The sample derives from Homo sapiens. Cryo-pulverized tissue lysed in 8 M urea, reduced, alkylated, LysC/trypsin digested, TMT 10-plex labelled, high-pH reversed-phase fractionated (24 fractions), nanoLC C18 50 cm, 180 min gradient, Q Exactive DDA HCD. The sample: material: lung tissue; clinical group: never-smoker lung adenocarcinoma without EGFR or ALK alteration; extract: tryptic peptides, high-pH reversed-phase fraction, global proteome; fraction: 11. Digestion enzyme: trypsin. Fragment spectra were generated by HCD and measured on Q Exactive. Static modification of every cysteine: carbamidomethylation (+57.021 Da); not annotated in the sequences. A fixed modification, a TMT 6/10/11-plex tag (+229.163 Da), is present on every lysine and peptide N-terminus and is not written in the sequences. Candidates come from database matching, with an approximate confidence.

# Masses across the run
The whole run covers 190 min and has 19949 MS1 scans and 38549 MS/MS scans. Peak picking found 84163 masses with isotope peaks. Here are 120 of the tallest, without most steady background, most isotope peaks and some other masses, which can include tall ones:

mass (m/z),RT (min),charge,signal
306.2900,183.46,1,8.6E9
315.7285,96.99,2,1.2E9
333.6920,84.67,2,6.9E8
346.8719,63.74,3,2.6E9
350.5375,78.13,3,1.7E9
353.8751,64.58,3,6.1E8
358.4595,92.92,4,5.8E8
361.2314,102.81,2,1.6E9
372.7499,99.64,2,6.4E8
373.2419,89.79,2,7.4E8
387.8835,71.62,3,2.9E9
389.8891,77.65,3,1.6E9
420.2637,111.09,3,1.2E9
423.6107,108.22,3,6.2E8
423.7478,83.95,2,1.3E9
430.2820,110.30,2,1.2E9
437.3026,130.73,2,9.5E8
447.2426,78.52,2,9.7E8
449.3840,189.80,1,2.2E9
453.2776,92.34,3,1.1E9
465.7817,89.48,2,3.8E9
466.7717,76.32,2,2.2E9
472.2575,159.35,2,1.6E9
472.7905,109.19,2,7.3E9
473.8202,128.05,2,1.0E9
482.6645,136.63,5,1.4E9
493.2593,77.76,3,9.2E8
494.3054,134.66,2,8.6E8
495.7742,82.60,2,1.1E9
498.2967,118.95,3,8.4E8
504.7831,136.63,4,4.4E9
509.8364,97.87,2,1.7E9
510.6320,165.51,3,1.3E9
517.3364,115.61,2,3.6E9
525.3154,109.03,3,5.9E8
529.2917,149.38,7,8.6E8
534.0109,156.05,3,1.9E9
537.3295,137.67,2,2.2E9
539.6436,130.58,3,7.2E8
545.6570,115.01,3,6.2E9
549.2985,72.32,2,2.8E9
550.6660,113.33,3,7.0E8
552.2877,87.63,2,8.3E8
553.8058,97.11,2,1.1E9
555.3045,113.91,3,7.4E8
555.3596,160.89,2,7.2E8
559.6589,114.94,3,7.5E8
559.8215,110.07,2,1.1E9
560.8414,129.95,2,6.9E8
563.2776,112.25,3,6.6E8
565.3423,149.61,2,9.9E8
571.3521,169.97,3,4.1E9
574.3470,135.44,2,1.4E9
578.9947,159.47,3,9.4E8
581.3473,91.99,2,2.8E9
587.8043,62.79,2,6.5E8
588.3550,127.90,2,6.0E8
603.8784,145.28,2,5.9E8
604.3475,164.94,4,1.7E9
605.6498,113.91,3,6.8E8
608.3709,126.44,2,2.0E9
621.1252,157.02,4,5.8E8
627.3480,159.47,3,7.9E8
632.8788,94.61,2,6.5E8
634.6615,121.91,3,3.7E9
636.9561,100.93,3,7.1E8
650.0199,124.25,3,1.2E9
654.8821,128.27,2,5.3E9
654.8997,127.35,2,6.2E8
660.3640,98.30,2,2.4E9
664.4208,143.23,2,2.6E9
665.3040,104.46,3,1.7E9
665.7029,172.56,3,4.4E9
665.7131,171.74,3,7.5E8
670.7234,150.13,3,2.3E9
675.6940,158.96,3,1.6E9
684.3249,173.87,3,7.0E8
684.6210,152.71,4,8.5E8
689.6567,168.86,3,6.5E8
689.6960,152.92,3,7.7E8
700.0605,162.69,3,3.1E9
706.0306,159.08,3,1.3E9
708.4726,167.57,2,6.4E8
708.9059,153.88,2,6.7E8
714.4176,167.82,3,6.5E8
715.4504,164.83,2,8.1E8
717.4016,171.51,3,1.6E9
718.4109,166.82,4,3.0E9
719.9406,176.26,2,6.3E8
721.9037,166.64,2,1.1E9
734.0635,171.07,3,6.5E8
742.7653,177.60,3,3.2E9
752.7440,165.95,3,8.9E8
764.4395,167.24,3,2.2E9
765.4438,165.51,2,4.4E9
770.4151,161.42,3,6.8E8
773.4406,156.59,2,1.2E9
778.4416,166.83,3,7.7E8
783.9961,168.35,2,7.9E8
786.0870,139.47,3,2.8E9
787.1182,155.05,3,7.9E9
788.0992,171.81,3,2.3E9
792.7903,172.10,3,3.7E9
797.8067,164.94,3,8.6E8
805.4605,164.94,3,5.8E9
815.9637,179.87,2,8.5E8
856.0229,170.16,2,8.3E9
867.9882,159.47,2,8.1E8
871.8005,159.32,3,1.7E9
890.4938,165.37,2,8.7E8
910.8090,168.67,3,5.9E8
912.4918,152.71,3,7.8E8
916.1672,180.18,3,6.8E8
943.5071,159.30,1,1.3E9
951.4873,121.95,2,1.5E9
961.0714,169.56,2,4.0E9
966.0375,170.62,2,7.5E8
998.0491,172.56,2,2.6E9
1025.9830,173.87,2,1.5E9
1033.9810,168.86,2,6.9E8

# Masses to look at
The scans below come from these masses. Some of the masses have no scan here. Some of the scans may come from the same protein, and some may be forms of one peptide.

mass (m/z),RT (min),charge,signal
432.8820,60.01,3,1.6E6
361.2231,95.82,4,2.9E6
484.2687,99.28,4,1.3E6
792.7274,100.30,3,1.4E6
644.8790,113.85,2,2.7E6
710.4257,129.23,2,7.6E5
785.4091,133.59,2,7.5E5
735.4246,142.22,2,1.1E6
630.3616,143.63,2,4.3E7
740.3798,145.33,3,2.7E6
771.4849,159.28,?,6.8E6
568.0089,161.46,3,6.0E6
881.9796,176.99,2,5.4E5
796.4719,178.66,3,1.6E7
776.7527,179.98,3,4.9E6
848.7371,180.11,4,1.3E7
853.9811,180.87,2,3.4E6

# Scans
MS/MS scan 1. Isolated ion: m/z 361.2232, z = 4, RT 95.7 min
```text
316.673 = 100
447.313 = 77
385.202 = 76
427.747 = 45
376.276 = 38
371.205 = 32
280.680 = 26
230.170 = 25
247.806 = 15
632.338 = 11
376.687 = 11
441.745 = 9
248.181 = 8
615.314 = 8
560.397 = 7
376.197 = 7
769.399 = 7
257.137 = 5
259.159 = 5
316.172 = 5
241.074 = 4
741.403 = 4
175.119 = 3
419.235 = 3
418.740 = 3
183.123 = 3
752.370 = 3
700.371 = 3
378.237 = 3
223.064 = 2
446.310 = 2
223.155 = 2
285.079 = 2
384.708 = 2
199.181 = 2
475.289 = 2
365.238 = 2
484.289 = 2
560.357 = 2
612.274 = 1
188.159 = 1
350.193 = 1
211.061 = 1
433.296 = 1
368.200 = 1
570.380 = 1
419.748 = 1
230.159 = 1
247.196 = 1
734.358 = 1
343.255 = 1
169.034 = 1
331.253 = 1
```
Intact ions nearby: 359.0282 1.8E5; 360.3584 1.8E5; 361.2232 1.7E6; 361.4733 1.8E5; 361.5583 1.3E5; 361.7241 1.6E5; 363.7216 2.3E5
Fragment ions: 230.170 whole tag; 257.137 b4(3+); 259.159 b2(2+); 316.673 b3(2+); 376.197 b4-18(2+); 376.276 y1; 376.687 b4-17(2+); 385.202 b4(2+); 441.745 b5(2+); 447.313 y2; 560.397 y3; 615.314 b3-17; 632.338 b3; 741.403 a4; 752.370 b4-17; 769.399 b4
Best hit: MRDHLIAK (99%)
Source protein: Signal recognition particle receptor subunit alpha (SRPRA, P08240)

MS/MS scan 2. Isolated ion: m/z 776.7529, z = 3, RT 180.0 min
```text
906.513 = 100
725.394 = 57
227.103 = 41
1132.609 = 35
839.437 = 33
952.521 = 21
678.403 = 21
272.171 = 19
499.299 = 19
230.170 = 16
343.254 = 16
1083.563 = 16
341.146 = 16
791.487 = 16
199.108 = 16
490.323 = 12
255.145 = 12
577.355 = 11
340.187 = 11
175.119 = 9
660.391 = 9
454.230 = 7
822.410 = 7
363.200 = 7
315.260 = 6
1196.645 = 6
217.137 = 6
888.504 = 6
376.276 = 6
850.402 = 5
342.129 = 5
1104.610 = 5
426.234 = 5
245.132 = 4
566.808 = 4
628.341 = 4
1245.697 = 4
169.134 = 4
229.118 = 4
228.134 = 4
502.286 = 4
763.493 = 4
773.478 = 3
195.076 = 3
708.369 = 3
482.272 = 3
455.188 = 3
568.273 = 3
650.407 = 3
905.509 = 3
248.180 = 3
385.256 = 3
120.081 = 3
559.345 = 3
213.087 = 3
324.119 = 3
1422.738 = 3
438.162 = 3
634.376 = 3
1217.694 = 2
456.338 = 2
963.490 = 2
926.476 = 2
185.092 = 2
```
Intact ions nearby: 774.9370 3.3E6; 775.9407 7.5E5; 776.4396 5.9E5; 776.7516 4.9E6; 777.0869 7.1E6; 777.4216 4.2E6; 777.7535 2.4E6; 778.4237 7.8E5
Fragment ions: 120.081 imm. F; 175.119 y1; 185.092 internal DP-28; 199.108 internal PE-28; 213.087 internal DP; 217.137 internal LM-28; 227.103 internal PE; 228.134 internal LN; 229.118 internal LD; 230.170 whole tag; 245.132 internal LM; 255.145 y2-17; 272.171 y2; 315.260 a1; 324.119 internal DPE-18; 340.187 internal PEL; 341.146 internal NPE; 342.129 internal DPE; 343.254 b1; 363.200 y6(2+); 385.256 y3; 454.230 internal LNPE; 455.188 internal NPEN; 482.272 y4-17; 490.323 b2; 499.299 y4; 559.345 b3-18; 577.355 b3; 628.341 y5; 650.407 a4; 660.391 b4-18; 678.403 b4; 708.369 y6-17; 725.394 y6; 763.493 a5; 773.478 b5-18; 791.487 b5; 822.410 y7-17; 839.437 y7; 888.504 b6-18; 906.513 b6; 952.521 y8; 1083.563 y9; 1104.610 a8; 1132.609 b8; 1196.645 y10; 1217.694 a9; 1245.697 b9; 1422.738 y12
Best hit: LFSTLDPELMLNPENLPR (99%)
Source protein: Golgin subfamily A member 3 (GOLGA3, Q08378)

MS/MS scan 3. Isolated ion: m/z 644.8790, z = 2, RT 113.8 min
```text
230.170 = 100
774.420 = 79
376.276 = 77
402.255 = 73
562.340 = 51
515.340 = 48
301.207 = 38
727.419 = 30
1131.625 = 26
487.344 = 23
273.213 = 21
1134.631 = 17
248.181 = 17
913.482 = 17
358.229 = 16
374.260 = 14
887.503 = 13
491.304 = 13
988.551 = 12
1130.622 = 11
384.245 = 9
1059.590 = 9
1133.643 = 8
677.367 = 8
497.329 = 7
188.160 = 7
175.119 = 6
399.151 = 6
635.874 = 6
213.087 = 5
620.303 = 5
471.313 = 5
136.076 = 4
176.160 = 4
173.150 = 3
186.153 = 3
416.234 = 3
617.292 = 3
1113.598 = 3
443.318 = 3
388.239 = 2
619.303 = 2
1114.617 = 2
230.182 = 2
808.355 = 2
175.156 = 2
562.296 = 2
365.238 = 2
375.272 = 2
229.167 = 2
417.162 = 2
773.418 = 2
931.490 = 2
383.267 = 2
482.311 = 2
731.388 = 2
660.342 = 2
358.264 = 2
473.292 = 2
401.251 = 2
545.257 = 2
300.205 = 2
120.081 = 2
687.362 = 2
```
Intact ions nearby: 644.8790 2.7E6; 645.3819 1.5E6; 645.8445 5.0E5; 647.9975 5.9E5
Fragment ions: 213.087 internal PD; 230.170 whole tag; 273.213 a1; 301.207 b1; 358.264 y1-18; 374.260 a2; 376.276 y1; 384.245 b2-18; 399.151 internal PDAD; 402.255 b2; 473.292 y2-18; 487.344 a3; 491.304 y2; 497.329 b3-18; 515.340 b3; 562.340 y3; 635.874 precursor-18(2+); 660.342 y4-17; 677.367 y4; 727.419 b5; 774.420 y5; 887.503 y6; 913.482 b7; 988.551 y7
Best hit: ATLPDADK (99%)
Source protein: Alpha-actinin-1 (ACTN1, P12814)

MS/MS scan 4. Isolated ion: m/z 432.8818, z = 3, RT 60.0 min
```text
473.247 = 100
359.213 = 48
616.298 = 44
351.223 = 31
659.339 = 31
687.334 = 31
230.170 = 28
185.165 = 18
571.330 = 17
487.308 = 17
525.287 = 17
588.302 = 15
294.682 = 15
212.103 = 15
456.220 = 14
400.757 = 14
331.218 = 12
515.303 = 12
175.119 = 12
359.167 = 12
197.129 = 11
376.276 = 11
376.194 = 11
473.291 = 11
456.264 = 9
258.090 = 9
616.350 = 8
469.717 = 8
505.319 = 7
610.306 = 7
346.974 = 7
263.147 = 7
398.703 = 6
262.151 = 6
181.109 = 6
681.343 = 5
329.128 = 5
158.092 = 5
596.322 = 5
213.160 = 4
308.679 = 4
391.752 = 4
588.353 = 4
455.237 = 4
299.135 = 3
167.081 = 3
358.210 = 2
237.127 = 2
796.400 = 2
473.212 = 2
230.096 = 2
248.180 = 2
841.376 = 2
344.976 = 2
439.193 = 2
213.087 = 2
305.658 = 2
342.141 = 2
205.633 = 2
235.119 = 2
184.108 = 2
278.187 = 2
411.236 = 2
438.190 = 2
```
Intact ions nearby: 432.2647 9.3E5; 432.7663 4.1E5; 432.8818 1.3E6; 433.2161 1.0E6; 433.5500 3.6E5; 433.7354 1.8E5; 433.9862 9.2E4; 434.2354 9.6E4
Fragment ions: 158.092 y1-17; 175.119 y1; 184.108 internal PN-28; 212.103 internal PN; 230.096 internal PC-28; 230.170 whole tag; 235.119 internal HP; 237.127 y4(2+); 258.090 internal PC; 262.151 y2; 299.135 internal PNS; 305.658 y5(2+); 329.128 internal PCA; 331.218 a1; 359.167 y3-17; 359.213 b1; 376.194 y3; 455.237 y4-18; 456.220 y4-17; 456.264 b2; 469.717 y8(2+); 473.247 y4; 588.302 a3; 610.306 y5; 616.298 b3; 659.339 a4; 681.343 y6; 687.334 b4; 841.376 y7
Best hit: EPCAHPNSR (99%)
Source protein: Phosphoenolpyruvate carboxykinase [GTP], mitochondrial (PCK2, Q16822) (or a close relative)

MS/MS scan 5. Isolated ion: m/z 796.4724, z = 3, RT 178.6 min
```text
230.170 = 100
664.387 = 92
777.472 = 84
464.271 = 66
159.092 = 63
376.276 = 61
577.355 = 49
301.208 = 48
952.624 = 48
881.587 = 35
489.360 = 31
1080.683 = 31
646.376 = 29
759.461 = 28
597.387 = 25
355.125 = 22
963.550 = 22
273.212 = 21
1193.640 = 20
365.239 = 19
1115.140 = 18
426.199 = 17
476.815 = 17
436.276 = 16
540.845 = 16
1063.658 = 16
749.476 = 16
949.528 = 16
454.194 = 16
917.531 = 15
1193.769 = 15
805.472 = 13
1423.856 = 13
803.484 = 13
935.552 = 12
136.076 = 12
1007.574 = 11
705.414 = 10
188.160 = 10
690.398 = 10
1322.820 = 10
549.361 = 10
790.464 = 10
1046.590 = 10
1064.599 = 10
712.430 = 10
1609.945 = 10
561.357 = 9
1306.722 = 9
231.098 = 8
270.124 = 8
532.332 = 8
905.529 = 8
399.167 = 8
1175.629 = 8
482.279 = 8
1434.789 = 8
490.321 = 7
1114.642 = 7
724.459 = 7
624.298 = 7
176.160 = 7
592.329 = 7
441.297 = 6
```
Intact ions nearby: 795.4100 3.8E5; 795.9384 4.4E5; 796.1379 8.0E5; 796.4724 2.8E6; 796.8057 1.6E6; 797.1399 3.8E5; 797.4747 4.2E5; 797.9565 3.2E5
Fragment ions: 230.170 whole tag; 376.276 y1; 482.279 b6(2+); 532.332 y7-17(2+); 540.845 y7(2+); 597.387 y8(2+); 712.430 y10(2+); 790.464 precursor-17(3+); 935.552 a6; 963.550 b6; 1046.590 b7-18; 1063.658 y7-17; 1064.599 b7; 1080.683 y7; 1175.629 b8-18; 1193.640 b8; 1193.769 y8; 1306.722 b9; 1322.820 y9; 1423.856 y10
Best hit: ESFTRLTELVLQAHRK selected as M+1 (65%)
Source protein: Ras-related protein Rab-15 (RAB15, P59190), if the peptide is right

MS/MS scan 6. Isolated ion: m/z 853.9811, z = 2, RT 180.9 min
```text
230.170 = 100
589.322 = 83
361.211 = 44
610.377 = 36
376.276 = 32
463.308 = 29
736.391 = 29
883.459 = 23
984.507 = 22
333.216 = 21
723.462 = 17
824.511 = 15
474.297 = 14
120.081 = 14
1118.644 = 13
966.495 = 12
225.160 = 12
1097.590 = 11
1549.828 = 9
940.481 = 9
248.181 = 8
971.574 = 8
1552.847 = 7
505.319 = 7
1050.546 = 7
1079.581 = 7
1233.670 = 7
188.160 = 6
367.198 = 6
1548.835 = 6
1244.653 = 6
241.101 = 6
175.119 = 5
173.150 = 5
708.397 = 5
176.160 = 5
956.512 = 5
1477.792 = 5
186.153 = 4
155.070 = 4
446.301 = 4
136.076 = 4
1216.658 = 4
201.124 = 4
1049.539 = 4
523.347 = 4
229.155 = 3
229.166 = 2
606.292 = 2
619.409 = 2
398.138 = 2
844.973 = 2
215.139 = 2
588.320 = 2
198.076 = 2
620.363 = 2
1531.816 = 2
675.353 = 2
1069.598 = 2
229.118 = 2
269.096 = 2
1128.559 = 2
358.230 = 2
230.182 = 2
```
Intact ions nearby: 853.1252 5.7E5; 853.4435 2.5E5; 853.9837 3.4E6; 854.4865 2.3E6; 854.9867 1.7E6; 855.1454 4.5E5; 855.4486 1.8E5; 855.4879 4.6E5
Fragment ions: 120.081 imm. F; 201.124 internal LD-28; 215.139 internal TI; 229.118 internal LD; 230.170 whole tag; 333.216 a1; 361.211 b1; 376.276 y1; 446.301 a2; 463.308 y2; 474.297 b2; 589.322 b3; 610.377 y3; 708.397 a4; 723.462 y4; 736.391 b4; 824.511 y5; 844.973 precursor-18(2+); 883.459 b5; 956.512 a6; 966.495 b6-18; 971.574 y6; 984.507 b6; 1069.598 a7; 1079.581 b7-18; 1097.590 b7; 1118.644 y7; 1216.658 a8; 1233.670 y8; 1244.653 b8
Best hit: MLDFFTIFSK (99%)
Source protein: Signal recognition particle receptor subunit alpha (SRPRA, P08240)

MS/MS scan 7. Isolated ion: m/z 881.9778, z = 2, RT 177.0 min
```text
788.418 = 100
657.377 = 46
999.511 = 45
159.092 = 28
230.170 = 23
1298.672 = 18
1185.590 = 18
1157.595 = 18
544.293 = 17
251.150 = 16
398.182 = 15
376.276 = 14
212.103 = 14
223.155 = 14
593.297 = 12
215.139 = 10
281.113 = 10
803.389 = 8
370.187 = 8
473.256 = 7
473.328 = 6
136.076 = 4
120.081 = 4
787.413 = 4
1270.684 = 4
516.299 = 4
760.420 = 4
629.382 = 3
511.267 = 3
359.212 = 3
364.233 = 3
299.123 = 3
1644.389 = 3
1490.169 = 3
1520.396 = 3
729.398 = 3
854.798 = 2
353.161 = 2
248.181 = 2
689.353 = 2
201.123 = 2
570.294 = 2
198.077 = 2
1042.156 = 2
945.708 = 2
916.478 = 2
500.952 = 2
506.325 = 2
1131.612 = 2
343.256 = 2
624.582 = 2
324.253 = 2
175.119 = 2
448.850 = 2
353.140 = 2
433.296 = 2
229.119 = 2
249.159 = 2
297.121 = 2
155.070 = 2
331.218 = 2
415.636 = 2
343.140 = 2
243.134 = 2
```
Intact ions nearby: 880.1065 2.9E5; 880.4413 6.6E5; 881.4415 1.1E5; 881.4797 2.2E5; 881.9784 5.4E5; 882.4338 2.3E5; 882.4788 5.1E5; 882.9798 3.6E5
Fragment ions: 159.092 imm. W; 212.103 internal PN; 215.139 y2; 223.155 internal LH-28; 230.170 whole tag; 251.150 internal LH; 331.218 a1; 359.212 b1; 364.233 internal LHL; 398.182 internal PNW; 473.256 b2; 511.267 internal PNWL; 516.299 a3; 544.293 b3; 629.382 a4; 657.377 b4; 760.420 a5; 788.418 b5; 999.511 b7; 1157.595 a8; 1185.590 b8; 1270.684 a9; 1298.672 b9
Best hit: ENALMPNWLHLPV (99%)
Source protein: Fumarylacetoacetase (FAH, P16930)

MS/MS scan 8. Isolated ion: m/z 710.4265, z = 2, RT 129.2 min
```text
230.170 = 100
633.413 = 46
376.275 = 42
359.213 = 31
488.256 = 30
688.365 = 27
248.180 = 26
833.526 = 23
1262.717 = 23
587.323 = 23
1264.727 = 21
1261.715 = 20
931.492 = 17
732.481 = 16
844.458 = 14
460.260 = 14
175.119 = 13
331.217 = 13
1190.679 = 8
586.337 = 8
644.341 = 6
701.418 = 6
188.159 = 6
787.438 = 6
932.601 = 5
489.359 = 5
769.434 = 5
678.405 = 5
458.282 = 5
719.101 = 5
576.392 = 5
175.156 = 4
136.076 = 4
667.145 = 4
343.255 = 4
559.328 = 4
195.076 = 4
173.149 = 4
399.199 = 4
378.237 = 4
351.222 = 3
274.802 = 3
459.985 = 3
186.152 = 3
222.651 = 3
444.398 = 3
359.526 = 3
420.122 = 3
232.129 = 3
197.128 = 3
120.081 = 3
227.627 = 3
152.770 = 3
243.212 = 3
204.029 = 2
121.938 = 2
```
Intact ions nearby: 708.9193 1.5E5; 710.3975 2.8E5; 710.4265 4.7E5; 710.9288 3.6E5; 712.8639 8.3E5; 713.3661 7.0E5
Fragment ions: 230.170 whole tag; 331.217 a1; 359.213 b1; 376.275 y1; 460.260 a2; 488.256 b2; 489.359 y2; 559.328 a3; 576.392 y3; 587.323 b3; 633.413 y4; 688.365 b4; 701.418 precursor-18(2+); 732.481 y5; 769.434 b5-18; 787.438 b5; 833.526 y6; 844.458 b6; 931.492 b7; 932.601 y7
Best hit: EEVTVGSLK (99%)
Source protein: Stimulator of interferon genes protein (STING1, Q86WV6)

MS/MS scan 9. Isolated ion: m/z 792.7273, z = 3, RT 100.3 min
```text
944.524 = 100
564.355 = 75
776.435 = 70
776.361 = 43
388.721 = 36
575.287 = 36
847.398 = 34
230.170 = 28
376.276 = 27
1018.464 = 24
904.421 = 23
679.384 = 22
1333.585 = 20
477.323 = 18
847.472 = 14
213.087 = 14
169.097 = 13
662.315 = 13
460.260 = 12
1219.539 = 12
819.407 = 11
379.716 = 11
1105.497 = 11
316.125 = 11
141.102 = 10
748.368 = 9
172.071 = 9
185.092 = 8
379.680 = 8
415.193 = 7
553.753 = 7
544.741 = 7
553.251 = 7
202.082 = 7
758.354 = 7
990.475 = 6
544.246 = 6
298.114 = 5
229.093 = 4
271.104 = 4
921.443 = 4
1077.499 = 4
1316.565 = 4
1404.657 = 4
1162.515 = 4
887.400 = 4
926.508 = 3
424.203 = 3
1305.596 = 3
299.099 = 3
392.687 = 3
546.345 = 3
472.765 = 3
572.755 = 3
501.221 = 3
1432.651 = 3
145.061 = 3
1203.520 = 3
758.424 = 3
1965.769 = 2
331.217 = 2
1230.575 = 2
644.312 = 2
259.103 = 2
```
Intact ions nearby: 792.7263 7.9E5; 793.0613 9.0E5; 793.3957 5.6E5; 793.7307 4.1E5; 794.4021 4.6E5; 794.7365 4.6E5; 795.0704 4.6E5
Fragment ions: 141.102 internal PA-28; 145.061 internal SG; 169.097 internal PA; 172.071 internal GN; 185.092 internal PD-28; 202.082 internal SN; 213.087 internal PD; 229.093 internal GGN; 230.170 whole tag; 259.103 internal GNS; 316.125 internal GNSG; 331.217 b1; 376.276 y1; 379.716 y5-18(2+); 388.721 y5(2+); 460.260 b2; 472.765 y7(2+); 477.323 y2; 546.345 y3-18; 564.355 y3; 575.287 b3; 644.312 b4-18; 662.315 b4; 679.384 y4; 748.368 a5; 758.354 b5-18; 758.424 y5-18; 776.361 b5; 776.435 y5; 819.407 a6; 847.398 b6; 847.472 y6; 887.400 b7-17; 904.421 b7; 926.508 y7-18; 944.524 y7; 990.475 a8; 1018.464 b8; 1077.499 a9; 1105.497 b9; 1162.515 b10; 1219.539 b11; 1316.565 b12-17; 1333.585 b12; 1404.657 a13; 1432.651 b13
Best hit: TEDSNAGNSGGNVPAPDSTK (99%)
Source protein: Golgin subfamily A member 3 (GOLGA3, Q08378)

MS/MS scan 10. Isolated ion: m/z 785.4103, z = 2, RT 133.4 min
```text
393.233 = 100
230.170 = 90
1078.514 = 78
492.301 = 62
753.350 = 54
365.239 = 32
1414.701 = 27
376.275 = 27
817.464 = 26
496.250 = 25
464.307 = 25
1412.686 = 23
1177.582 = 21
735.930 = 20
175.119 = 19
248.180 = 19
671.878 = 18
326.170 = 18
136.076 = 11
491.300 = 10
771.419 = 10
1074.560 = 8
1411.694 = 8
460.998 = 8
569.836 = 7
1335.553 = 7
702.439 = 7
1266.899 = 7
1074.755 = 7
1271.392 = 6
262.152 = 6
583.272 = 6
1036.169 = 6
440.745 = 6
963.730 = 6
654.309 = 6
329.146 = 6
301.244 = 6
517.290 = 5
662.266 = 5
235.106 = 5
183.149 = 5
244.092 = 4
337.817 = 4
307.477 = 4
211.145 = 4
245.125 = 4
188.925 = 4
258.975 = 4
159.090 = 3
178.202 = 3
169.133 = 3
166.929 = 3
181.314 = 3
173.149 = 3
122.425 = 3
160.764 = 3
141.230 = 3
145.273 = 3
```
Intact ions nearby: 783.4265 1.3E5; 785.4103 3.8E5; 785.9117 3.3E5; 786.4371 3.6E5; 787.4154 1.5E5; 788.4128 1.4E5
Fragment ions: 136.076 imm. Y; 175.119 y1; 183.149 internal PL-28; 211.145 internal PL; 230.170 whole tag; 235.106 internal AY; 244.092 internal DQ; 245.125 y2-17; 262.152 y2; 326.170 internal PLD; 329.146 internal QEA; 365.239 a1; 393.233 b1; 464.307 a2; 492.301 b2; 496.250 y4; 583.272 internal PLDQE; 654.309 internal PLDQEA; 702.439 b4; 753.350 y6; 817.464 b5; 1074.560 b7; 1078.514 y9; 1177.582 y10
Best hit: YVPLDQEAYSR (99%)
Source protein: Long-chain fatty acid transport protein 4 (SLC27A4, Q6P1M0)

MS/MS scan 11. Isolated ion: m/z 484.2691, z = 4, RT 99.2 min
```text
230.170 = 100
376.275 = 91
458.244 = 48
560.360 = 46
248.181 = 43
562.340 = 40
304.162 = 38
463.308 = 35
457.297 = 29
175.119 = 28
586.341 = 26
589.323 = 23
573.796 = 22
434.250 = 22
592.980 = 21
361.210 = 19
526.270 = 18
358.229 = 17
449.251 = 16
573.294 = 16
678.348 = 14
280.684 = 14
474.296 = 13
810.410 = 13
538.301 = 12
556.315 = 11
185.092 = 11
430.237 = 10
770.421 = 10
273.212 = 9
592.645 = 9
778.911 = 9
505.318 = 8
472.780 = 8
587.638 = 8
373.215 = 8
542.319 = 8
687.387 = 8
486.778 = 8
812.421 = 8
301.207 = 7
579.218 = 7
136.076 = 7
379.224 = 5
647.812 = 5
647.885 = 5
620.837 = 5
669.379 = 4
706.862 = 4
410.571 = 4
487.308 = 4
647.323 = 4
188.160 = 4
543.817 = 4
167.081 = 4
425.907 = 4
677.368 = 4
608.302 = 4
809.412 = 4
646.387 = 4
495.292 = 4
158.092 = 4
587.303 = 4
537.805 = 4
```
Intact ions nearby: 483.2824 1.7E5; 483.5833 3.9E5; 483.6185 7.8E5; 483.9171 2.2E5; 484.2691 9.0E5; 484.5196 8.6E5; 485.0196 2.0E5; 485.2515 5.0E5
Fragment ions: 230.170 whole tag; 361.210 b1; 373.215 b4(2+); 376.275 y1; 430.237 b5(2+); 449.251 y9(3+); 458.244 b9(3+); 474.296 b2; 486.778 b6(2+); 487.308 y2-18; 505.318 y2; 538.301 y7(2+); 556.315 b7-17(2+); 562.340 y3; 589.323 b3; 620.837 b8-17(2+); 677.368 y4; 678.348 b9-17(2+); 706.862 b10-17(2+); 778.911 y11-17(2+)
Best hit: MIDRNLREDGEK (99%)
Source protein: Guanine nucleotide-binding protein G(i) subunit alpha-3 (GNAI3, P08754) (or a close relative)
Probable co-eluting peptide: AGVETTTPSK/3 at m/z 483.62, with 358.229 b2; 457.297 b3; 463.308 y2; 560.360 y3; 586.341 b4; 687.387 b5

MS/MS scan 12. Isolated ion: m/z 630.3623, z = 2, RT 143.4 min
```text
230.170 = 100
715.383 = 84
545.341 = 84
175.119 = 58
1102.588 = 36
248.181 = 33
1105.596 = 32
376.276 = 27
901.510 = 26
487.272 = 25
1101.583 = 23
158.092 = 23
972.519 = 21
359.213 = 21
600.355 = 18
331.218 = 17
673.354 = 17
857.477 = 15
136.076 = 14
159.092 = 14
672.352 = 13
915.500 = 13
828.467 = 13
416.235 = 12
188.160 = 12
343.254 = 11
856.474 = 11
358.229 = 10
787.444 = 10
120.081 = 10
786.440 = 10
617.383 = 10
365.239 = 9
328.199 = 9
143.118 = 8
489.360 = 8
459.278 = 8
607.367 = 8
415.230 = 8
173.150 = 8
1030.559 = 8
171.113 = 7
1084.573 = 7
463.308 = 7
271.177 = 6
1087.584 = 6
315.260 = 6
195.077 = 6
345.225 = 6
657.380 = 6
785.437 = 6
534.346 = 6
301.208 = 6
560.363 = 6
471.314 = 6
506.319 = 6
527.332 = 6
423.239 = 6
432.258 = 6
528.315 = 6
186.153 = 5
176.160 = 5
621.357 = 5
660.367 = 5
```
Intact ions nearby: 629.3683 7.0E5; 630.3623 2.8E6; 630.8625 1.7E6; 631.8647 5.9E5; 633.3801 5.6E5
Fragment ions: 143.118 internal GL-28; 158.092 y1-17; 171.113 internal GL; 175.119 y1; 230.170 whole tag; 271.177 y2-17; 328.199 y3-17; 331.218 a1; 345.225 y3; 359.213 b1; 415.230 y4-17; 416.235 b2; 432.258 y4; 459.278 a3; 487.272 b3; 527.332 y5-18; 528.315 y5-17; 545.341 y5; 600.355 b4; 621.357 precursor-18(2+); 660.367 y6; 715.383 b5; 828.467 b6; 901.510 y9; 915.500 b7; 972.519 b8
Best hit: EGALDLSGLR (99%)
Source protein: Phosphoenolpyruvate carboxykinase [GTP], mitochondrial (PCK2, Q16822)
Probable co-eluting peptide: EAGAGGLAIAVEGPSK/3 at m/z 629.03, with 376.276 y1; 463.308 y2; 560.363 y3; 617.383 y4; 672.352 b6; 785.437 b7; 856.474 b8

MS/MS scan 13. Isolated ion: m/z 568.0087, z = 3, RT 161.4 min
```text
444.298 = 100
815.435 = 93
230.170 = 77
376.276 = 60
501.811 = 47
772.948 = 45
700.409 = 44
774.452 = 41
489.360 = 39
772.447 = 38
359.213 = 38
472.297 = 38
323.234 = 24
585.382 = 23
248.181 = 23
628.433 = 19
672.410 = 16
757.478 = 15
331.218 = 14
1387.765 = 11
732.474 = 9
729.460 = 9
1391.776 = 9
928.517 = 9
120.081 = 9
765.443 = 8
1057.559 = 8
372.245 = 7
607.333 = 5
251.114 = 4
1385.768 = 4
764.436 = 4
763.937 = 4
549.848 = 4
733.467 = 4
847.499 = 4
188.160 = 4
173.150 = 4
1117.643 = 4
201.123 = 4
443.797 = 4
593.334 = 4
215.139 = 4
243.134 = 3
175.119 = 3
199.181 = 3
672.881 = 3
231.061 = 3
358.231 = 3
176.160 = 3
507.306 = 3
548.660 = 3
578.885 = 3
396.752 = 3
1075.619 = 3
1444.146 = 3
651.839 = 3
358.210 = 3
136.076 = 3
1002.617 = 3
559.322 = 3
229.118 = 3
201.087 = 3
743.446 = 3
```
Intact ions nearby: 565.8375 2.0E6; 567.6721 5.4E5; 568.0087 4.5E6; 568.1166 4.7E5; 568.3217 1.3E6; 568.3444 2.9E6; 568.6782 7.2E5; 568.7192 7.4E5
Fragment ions: 201.123 internal ID-28; 215.139 internal IE-28; 229.118 internal ID; 230.170 whole tag; 231.061 internal DD; 243.134 internal IE; 323.234 y3(2+); 331.218 a1; 359.213 b1; 376.276 y1; 444.298 y5(2+); 472.297 b2; 489.360 y2; 501.811 y6(2+); 559.322 y7(2+); 585.382 b3; 607.333 b8(2+); 628.433 y3-17; 672.410 y9(2+); 700.409 b4; 757.478 y4-17; 815.435 b5; 928.517 b6; 1002.617 y6; 1057.559 b7; 1117.643 y7
Best hit: ELIDDIERLK (99%)
Source protein: Cytohesin-3 (CYTH3, O43739)

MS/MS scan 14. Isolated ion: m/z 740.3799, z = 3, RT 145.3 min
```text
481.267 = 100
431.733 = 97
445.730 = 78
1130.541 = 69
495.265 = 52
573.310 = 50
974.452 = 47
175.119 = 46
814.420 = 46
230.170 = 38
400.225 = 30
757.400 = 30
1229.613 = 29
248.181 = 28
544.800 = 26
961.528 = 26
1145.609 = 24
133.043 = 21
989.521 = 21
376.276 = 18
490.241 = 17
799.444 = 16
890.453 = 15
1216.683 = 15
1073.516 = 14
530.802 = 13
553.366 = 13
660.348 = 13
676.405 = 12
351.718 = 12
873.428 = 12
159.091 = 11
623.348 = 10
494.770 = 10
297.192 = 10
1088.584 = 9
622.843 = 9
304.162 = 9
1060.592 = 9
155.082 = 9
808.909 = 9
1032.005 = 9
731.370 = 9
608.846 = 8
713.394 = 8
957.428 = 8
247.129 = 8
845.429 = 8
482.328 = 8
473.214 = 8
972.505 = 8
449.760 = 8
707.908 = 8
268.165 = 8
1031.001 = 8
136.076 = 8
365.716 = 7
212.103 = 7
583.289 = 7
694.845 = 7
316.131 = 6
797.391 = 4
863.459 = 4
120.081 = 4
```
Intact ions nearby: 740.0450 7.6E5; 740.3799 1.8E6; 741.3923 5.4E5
Fragment ions: 133.043 imm. C(cam); 155.082 internal GP; 159.091 imm. W; 175.119 y1; 212.103 internal GPG; 230.170 whole tag; 268.165 internal PGL; 304.162 y2; 316.131 internal WE; 365.716 b4(2+); 445.730 b5(2+); 473.214 y3-17; 482.328 b2-17; 490.241 y3; 495.265 b6(2+); 544.800 b7(2+); 553.366 b3-17; 573.310 b8(2+); 583.289 internal PGLWE; 622.843 b9(2+); 623.348 b9(2+) M+1; 660.348 y5; 713.394 b4-17; 731.370 b11(2+); 757.400 y6; 797.391 y7-17; 814.420 y7; 873.428 b5-17; 890.453 b5; 957.428 y8-17; 961.528 a6; 974.452 y8; 989.521 b6; 1060.592 a7; 1073.516 y9; 1088.584 b7; 1130.541 y10; 1145.609 b8; 1229.613 y11
Best hit: RLACCVVGVCGPGLWER selected as M+1 (99%)
Source protein: Extracellular superoxide dismutase [Cu-Zn] (SOD3, P08294)

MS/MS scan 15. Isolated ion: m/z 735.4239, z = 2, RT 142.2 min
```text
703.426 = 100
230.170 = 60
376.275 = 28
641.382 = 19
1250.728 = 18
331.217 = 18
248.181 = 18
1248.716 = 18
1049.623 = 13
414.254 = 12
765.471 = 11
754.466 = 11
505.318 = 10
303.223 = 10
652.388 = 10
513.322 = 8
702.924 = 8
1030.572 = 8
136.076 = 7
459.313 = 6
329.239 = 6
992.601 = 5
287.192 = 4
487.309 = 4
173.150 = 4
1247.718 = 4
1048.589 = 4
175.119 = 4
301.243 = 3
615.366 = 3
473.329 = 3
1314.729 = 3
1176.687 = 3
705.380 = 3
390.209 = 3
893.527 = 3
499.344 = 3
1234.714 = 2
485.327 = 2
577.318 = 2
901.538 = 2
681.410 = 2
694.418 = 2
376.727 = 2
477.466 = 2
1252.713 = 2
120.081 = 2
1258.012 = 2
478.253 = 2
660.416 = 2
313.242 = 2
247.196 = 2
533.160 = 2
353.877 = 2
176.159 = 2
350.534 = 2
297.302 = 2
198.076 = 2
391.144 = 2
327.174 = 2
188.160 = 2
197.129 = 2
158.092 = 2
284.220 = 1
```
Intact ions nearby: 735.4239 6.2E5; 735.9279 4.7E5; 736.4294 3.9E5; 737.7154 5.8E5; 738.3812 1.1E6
Fragment ions: 120.081 imm. F; 230.170 whole tag; 303.223 a1; 331.217 b1; 376.275 y1; 414.254 b2-64; 478.253 b2; 487.309 y2-18; 505.318 y2; 513.322 b3-64; 577.318 b3; 641.382 b4-64; 652.388 y3; 703.426 precursor-64(2+); 705.380 b4; 754.466 b5-64; 765.471 y4; 893.527 y5; 901.538 b6-64; 992.601 y6; 1030.572 b7-64
Best hit: TM(+15.99)VQLFEK (99%)
Source protein: Signal recognition particle receptor subunit alpha (SRPRA, P08240)

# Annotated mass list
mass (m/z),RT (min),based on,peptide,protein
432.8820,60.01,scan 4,EPCAHPNSR,PCK2 (or a close relative)
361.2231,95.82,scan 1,MRDHLIAK,SRPRA
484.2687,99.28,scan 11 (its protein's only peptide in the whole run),MIDRNLREDGEK,GNAI3 (or a close relative) (rests on one peptide)
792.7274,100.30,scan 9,TEDSNAGNSGGNVPAPDSTK,GOLGA3
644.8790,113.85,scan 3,ATLPDADK,ACTN1
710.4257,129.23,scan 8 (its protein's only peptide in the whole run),EEVTVGSLK,STING1 (rests on one peptide)
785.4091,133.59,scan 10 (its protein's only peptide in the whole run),YVPLDQEAYSR,SLC27A4 (rests on one peptide)
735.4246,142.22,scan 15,TM(+15.99)VQLFEK,SRPRA
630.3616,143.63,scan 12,EGALDLSGLR,PCK2
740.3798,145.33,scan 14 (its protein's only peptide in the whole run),RLACCVVGVCGPGLWER selected as M+1,SOD3 (rests on one peptide)
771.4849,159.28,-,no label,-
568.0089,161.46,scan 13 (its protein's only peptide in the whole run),ELIDDIERLK,CYTH3 (rests on one peptide)
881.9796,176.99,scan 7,ENALMPNWLHLPV,FAH
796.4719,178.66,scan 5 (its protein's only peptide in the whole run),ESFTRLTELVLQAHRK selected as M+1 (uncertain),"RAB15, if the peptide is right (rests on one peptide)"
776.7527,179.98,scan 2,LFSTLDPELMLNPENLPR,GOLGA3
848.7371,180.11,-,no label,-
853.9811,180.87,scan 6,MLDFFTIFSK,SRPRA

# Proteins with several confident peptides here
- Scans 1, 6 and 15: 3 peptides of Signal recognition particle receptor subunit alpha (SRPRA, P08240). These scans cover residues 1-10, 345-352 and 485-492 of its 638 residues.
- Scans 2 and 9: 2 peptides of Golgin subfamily A member 3 (GOLGA3, Q08378). These scans cover residues 183-200 and 251-270 of its 1498 residues.
- Scans 4 and 12: 2 peptides of Phosphoenolpyruvate carboxykinase [GTP], mitochondrial (PCK2, Q16822). These scans cover residues 415-423 and 579-588 of its 640 residues. 1 of the peptides could also come from a close relative.